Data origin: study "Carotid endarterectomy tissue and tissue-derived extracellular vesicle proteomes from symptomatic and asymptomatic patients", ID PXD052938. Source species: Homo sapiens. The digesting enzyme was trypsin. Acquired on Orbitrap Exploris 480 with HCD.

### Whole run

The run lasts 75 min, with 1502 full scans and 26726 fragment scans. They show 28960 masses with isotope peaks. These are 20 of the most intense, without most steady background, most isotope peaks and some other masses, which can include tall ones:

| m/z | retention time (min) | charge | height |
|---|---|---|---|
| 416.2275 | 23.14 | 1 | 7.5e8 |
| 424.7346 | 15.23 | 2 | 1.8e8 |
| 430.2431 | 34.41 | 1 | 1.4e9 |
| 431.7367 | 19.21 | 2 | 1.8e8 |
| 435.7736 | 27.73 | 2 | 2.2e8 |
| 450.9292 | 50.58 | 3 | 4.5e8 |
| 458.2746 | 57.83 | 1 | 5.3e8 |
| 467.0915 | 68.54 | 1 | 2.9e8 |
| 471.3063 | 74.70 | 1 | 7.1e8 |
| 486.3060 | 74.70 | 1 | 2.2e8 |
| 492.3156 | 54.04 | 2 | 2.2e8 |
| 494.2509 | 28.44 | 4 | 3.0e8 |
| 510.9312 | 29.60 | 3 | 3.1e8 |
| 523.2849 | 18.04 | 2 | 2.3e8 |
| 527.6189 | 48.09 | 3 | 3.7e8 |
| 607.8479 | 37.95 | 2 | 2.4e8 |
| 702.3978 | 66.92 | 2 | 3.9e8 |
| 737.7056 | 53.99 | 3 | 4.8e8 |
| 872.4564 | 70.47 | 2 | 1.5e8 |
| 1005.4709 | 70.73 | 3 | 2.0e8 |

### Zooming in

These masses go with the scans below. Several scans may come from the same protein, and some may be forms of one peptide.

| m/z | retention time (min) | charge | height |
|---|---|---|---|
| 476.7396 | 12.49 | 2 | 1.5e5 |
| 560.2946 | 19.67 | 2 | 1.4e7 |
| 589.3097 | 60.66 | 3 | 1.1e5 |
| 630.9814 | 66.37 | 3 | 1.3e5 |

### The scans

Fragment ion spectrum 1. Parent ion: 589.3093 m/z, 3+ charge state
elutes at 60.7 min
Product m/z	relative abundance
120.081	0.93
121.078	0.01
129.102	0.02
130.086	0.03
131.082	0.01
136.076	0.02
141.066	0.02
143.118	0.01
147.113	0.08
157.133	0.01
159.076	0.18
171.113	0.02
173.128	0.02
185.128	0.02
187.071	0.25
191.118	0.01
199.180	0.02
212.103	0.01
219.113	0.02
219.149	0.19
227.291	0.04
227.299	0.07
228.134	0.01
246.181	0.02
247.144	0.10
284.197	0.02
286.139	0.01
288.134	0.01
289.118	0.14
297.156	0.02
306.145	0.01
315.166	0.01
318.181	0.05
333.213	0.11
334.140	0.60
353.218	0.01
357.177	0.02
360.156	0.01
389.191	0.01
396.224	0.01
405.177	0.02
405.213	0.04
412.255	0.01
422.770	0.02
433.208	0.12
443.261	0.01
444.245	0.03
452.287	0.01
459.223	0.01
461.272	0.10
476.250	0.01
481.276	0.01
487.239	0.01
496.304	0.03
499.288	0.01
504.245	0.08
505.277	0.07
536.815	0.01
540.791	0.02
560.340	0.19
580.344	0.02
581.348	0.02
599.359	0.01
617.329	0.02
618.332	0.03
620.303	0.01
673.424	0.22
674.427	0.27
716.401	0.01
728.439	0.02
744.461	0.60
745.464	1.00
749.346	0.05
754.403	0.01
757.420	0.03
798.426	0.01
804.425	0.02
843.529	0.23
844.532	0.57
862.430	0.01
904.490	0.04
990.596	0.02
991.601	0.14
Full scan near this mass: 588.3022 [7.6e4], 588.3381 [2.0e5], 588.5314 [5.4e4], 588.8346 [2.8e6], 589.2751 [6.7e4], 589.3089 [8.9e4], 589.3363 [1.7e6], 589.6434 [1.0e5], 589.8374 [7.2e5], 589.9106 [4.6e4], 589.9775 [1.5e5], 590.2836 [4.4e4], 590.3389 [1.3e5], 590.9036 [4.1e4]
Fragment assignments:
m/z 120.081: immonium F
m/z 129.102: y1-H2O
m/z 130.086: y1-NH3
m/z 131.082: a2
m/z 141.066: b2-H2O
m/z 147.113: y1
m/z 159.076: b2
m/z 505.277: y4
m/z 620.303: y5
m/z 749.346: y6
m/z 757.420: b7
m/z 804.425: y13^2
m/z 862.430: y7
m/z 904.490: b8
Peptide: ASTLRLDFIEDPNFK
ID confidence: 0.99
Protein: Voltage-dependent calcium channel subunit alpha-2/delta-2 (CACNA2D2, Q9NY47)
Probable co-eluting peptide: DAFVAIVQSVK (2+), giving b2 187.071, y2 246.181, y3 333.213, b3 334.140, b4 433.208, y4 461.272, b5 504.245, y5 560.340, b6 617.329, y6 673.424, b7 716.401, y7 744.461, y8 843.529, y9 990.596

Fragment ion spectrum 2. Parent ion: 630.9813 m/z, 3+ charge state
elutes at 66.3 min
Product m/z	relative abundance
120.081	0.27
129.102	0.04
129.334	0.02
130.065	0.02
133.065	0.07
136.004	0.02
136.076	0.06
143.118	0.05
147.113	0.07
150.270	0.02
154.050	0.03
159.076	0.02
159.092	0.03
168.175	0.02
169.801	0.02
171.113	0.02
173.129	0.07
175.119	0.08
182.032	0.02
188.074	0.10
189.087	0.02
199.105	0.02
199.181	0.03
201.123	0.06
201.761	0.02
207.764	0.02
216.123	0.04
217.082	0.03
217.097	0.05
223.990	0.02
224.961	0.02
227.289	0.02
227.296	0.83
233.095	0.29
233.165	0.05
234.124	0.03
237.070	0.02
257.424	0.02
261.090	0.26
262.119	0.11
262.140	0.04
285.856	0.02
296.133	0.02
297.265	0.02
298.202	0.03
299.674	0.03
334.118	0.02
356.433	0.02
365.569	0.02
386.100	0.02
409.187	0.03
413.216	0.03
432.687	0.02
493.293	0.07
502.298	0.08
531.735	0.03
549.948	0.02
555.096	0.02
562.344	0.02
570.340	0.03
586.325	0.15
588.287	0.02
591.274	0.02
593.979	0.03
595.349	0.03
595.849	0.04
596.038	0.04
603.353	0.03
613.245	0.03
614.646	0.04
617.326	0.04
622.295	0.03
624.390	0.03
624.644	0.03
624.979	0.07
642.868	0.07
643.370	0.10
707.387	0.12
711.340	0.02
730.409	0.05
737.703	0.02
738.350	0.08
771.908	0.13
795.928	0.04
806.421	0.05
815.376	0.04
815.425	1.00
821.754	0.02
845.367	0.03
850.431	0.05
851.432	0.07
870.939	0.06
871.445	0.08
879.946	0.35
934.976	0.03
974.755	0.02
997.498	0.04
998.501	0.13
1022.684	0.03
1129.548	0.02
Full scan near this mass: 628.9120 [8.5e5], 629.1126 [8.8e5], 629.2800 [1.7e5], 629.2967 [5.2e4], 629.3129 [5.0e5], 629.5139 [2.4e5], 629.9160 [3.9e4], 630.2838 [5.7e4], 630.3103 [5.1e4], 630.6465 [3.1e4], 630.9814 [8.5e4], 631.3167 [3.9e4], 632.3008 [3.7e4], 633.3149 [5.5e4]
Fragment assignments:
m/z 175.119: y1
m/z 189.087: int(ES-CO)
m/z 217.082: int(ES)
m/z 233.095: a2
m/z 261.090: b2
m/z 493.293: y8^2
m/z 502.298: y4
m/z 586.325: y10^2
m/z 617.326: y5
m/z 624.644: prec-H2O^3
m/z 624.979: prec-H2O^3 13C
m/z 642.868: y11^2
m/z 643.370: y11^2 13C
m/z 707.387: y12^2
m/z 730.409: y6
m/z 771.908: y13^2
m/z 806.421: y14-H2O^2
m/z 815.425: y14^2
m/z 870.939: y15-H2O^2
m/z 871.445: y15-H2O^2 13C
m/z 879.946: y15^2
Peptide: MESEELADRVLDVVER as its M+1 isotope
ID confidence: 0.99
Protein: Ectonucleoside triphosphate diphosphohydrolase 1 (ENTPD1, P49961)

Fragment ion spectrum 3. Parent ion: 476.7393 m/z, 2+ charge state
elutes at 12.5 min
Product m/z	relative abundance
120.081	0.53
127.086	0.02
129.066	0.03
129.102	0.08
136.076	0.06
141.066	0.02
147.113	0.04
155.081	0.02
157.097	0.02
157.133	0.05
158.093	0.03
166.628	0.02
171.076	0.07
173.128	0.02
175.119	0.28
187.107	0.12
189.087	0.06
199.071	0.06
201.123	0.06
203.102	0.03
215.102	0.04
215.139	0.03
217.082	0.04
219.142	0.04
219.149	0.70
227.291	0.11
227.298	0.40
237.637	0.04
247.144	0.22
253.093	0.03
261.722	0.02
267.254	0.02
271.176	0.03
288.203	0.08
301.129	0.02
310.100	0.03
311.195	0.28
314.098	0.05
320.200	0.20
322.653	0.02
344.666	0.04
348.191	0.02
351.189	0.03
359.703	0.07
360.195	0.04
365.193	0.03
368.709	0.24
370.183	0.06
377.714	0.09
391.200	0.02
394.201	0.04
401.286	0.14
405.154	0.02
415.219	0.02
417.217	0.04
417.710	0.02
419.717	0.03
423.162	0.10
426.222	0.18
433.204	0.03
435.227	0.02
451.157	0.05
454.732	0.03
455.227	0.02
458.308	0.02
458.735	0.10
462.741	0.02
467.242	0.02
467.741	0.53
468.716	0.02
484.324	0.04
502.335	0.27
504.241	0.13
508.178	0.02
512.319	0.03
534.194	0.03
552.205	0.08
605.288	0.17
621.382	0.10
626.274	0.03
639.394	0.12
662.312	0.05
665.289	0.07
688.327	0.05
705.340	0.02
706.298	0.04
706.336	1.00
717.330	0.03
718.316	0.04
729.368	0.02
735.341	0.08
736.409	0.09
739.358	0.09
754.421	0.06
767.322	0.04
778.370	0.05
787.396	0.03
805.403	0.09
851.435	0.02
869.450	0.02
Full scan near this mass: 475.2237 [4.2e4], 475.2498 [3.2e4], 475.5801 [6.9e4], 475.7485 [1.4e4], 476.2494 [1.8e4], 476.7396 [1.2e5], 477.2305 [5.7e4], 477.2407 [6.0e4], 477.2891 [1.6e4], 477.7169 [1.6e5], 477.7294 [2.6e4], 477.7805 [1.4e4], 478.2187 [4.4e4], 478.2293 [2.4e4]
Fragment assignments:
m/z 120.081: immonium F
m/z 158.093: y1-NH3
m/z 173.128: a2
m/z 175.119: y1
m/z 201.123: b2
m/z 271.176: y2-NH3
m/z 288.203: y2
m/z 320.200: a3
m/z 348.191: b3
m/z 417.217: b4-H2O
m/z 435.227: b4
m/z 605.288: y5
Peptide: VTFSDDIR
ID confidence: 0.95
Protein: Transmembrane protease serine 11A (TMPRSS11A, Q6ZMR5)

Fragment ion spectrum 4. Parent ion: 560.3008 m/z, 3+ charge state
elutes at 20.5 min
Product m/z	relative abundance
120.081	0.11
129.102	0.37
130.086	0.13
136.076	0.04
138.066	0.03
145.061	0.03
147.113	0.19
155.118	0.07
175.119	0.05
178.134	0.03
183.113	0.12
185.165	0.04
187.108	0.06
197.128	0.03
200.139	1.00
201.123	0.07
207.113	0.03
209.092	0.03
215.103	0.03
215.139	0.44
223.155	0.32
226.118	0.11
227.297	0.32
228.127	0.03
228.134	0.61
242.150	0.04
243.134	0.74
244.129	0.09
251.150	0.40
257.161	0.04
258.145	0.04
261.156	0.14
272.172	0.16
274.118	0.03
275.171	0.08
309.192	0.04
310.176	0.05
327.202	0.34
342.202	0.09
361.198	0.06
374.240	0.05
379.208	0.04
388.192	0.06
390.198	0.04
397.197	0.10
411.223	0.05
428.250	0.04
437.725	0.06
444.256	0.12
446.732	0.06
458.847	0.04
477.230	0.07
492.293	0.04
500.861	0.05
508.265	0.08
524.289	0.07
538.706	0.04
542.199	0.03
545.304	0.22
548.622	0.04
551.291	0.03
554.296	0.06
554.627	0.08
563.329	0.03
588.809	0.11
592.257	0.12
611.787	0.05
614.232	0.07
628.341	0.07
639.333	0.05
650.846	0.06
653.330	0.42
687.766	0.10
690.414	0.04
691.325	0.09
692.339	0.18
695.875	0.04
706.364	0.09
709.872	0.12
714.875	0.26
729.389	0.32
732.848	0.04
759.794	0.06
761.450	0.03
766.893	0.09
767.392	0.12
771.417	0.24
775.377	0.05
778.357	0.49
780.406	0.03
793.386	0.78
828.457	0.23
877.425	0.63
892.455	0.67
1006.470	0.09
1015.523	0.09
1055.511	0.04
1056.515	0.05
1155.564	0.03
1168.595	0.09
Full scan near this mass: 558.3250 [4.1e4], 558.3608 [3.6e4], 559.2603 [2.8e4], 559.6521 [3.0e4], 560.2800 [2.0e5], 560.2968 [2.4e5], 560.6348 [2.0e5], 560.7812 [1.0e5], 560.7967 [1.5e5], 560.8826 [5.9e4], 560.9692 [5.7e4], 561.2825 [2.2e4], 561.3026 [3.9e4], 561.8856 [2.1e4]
Fragment assignments:
m/z 129.102: y1-H2O
m/z 130.086: y1-NH3
m/z 147.113: y1
m/z 223.155: a2
m/z 244.129: y2-NH3
m/z 251.150: b2
m/z 261.156: y2
m/z 361.198: b3-H2O
m/z 374.240: y3
m/z 379.208: b3
m/z 492.293: b4
m/z 524.289: b9^2
m/z 554.296: prec-H2O^3
m/z 554.627: prec-NH3^3
m/z 563.329: b5
m/z 588.809: b10^2
m/z 650.846: y11^2
m/z 653.330: b11^2
m/z 706.364: y12-NH3^2
m/z 709.872: b12^2
m/z 714.875: y12^2
m/z 766.893: b13^2
m/z 767.392: b13^2 13C
m/z 771.417: y13^2
Peptide: HLQLAVRNDEELNK
ID confidence: 0.99
Protein: Histone H2A type 2-B (H2AC21, Q8IUE6)
Probable co-eluting peptide: LEVSVDSDQK (2+), giving b2 243.134, y2 275.171, b3 342.202, y3 390.198, y4 477.230, y5 592.257, y6 691.325, y7 778.357, y8 877.425, y9 1006.470

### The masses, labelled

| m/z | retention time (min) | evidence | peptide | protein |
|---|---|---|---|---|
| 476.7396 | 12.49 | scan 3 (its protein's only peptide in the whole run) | VTFSDDIR | TMPRSS11A (rests on one peptide) |
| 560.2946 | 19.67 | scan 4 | HLQLAVRNDEELNK | H2AC21 |
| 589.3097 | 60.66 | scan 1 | ASTLRLDFIEDPNFK | CACNA2D2 |
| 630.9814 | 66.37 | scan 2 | MESEELADRVLDVVER as its M+1 isotope | ENTPD1 |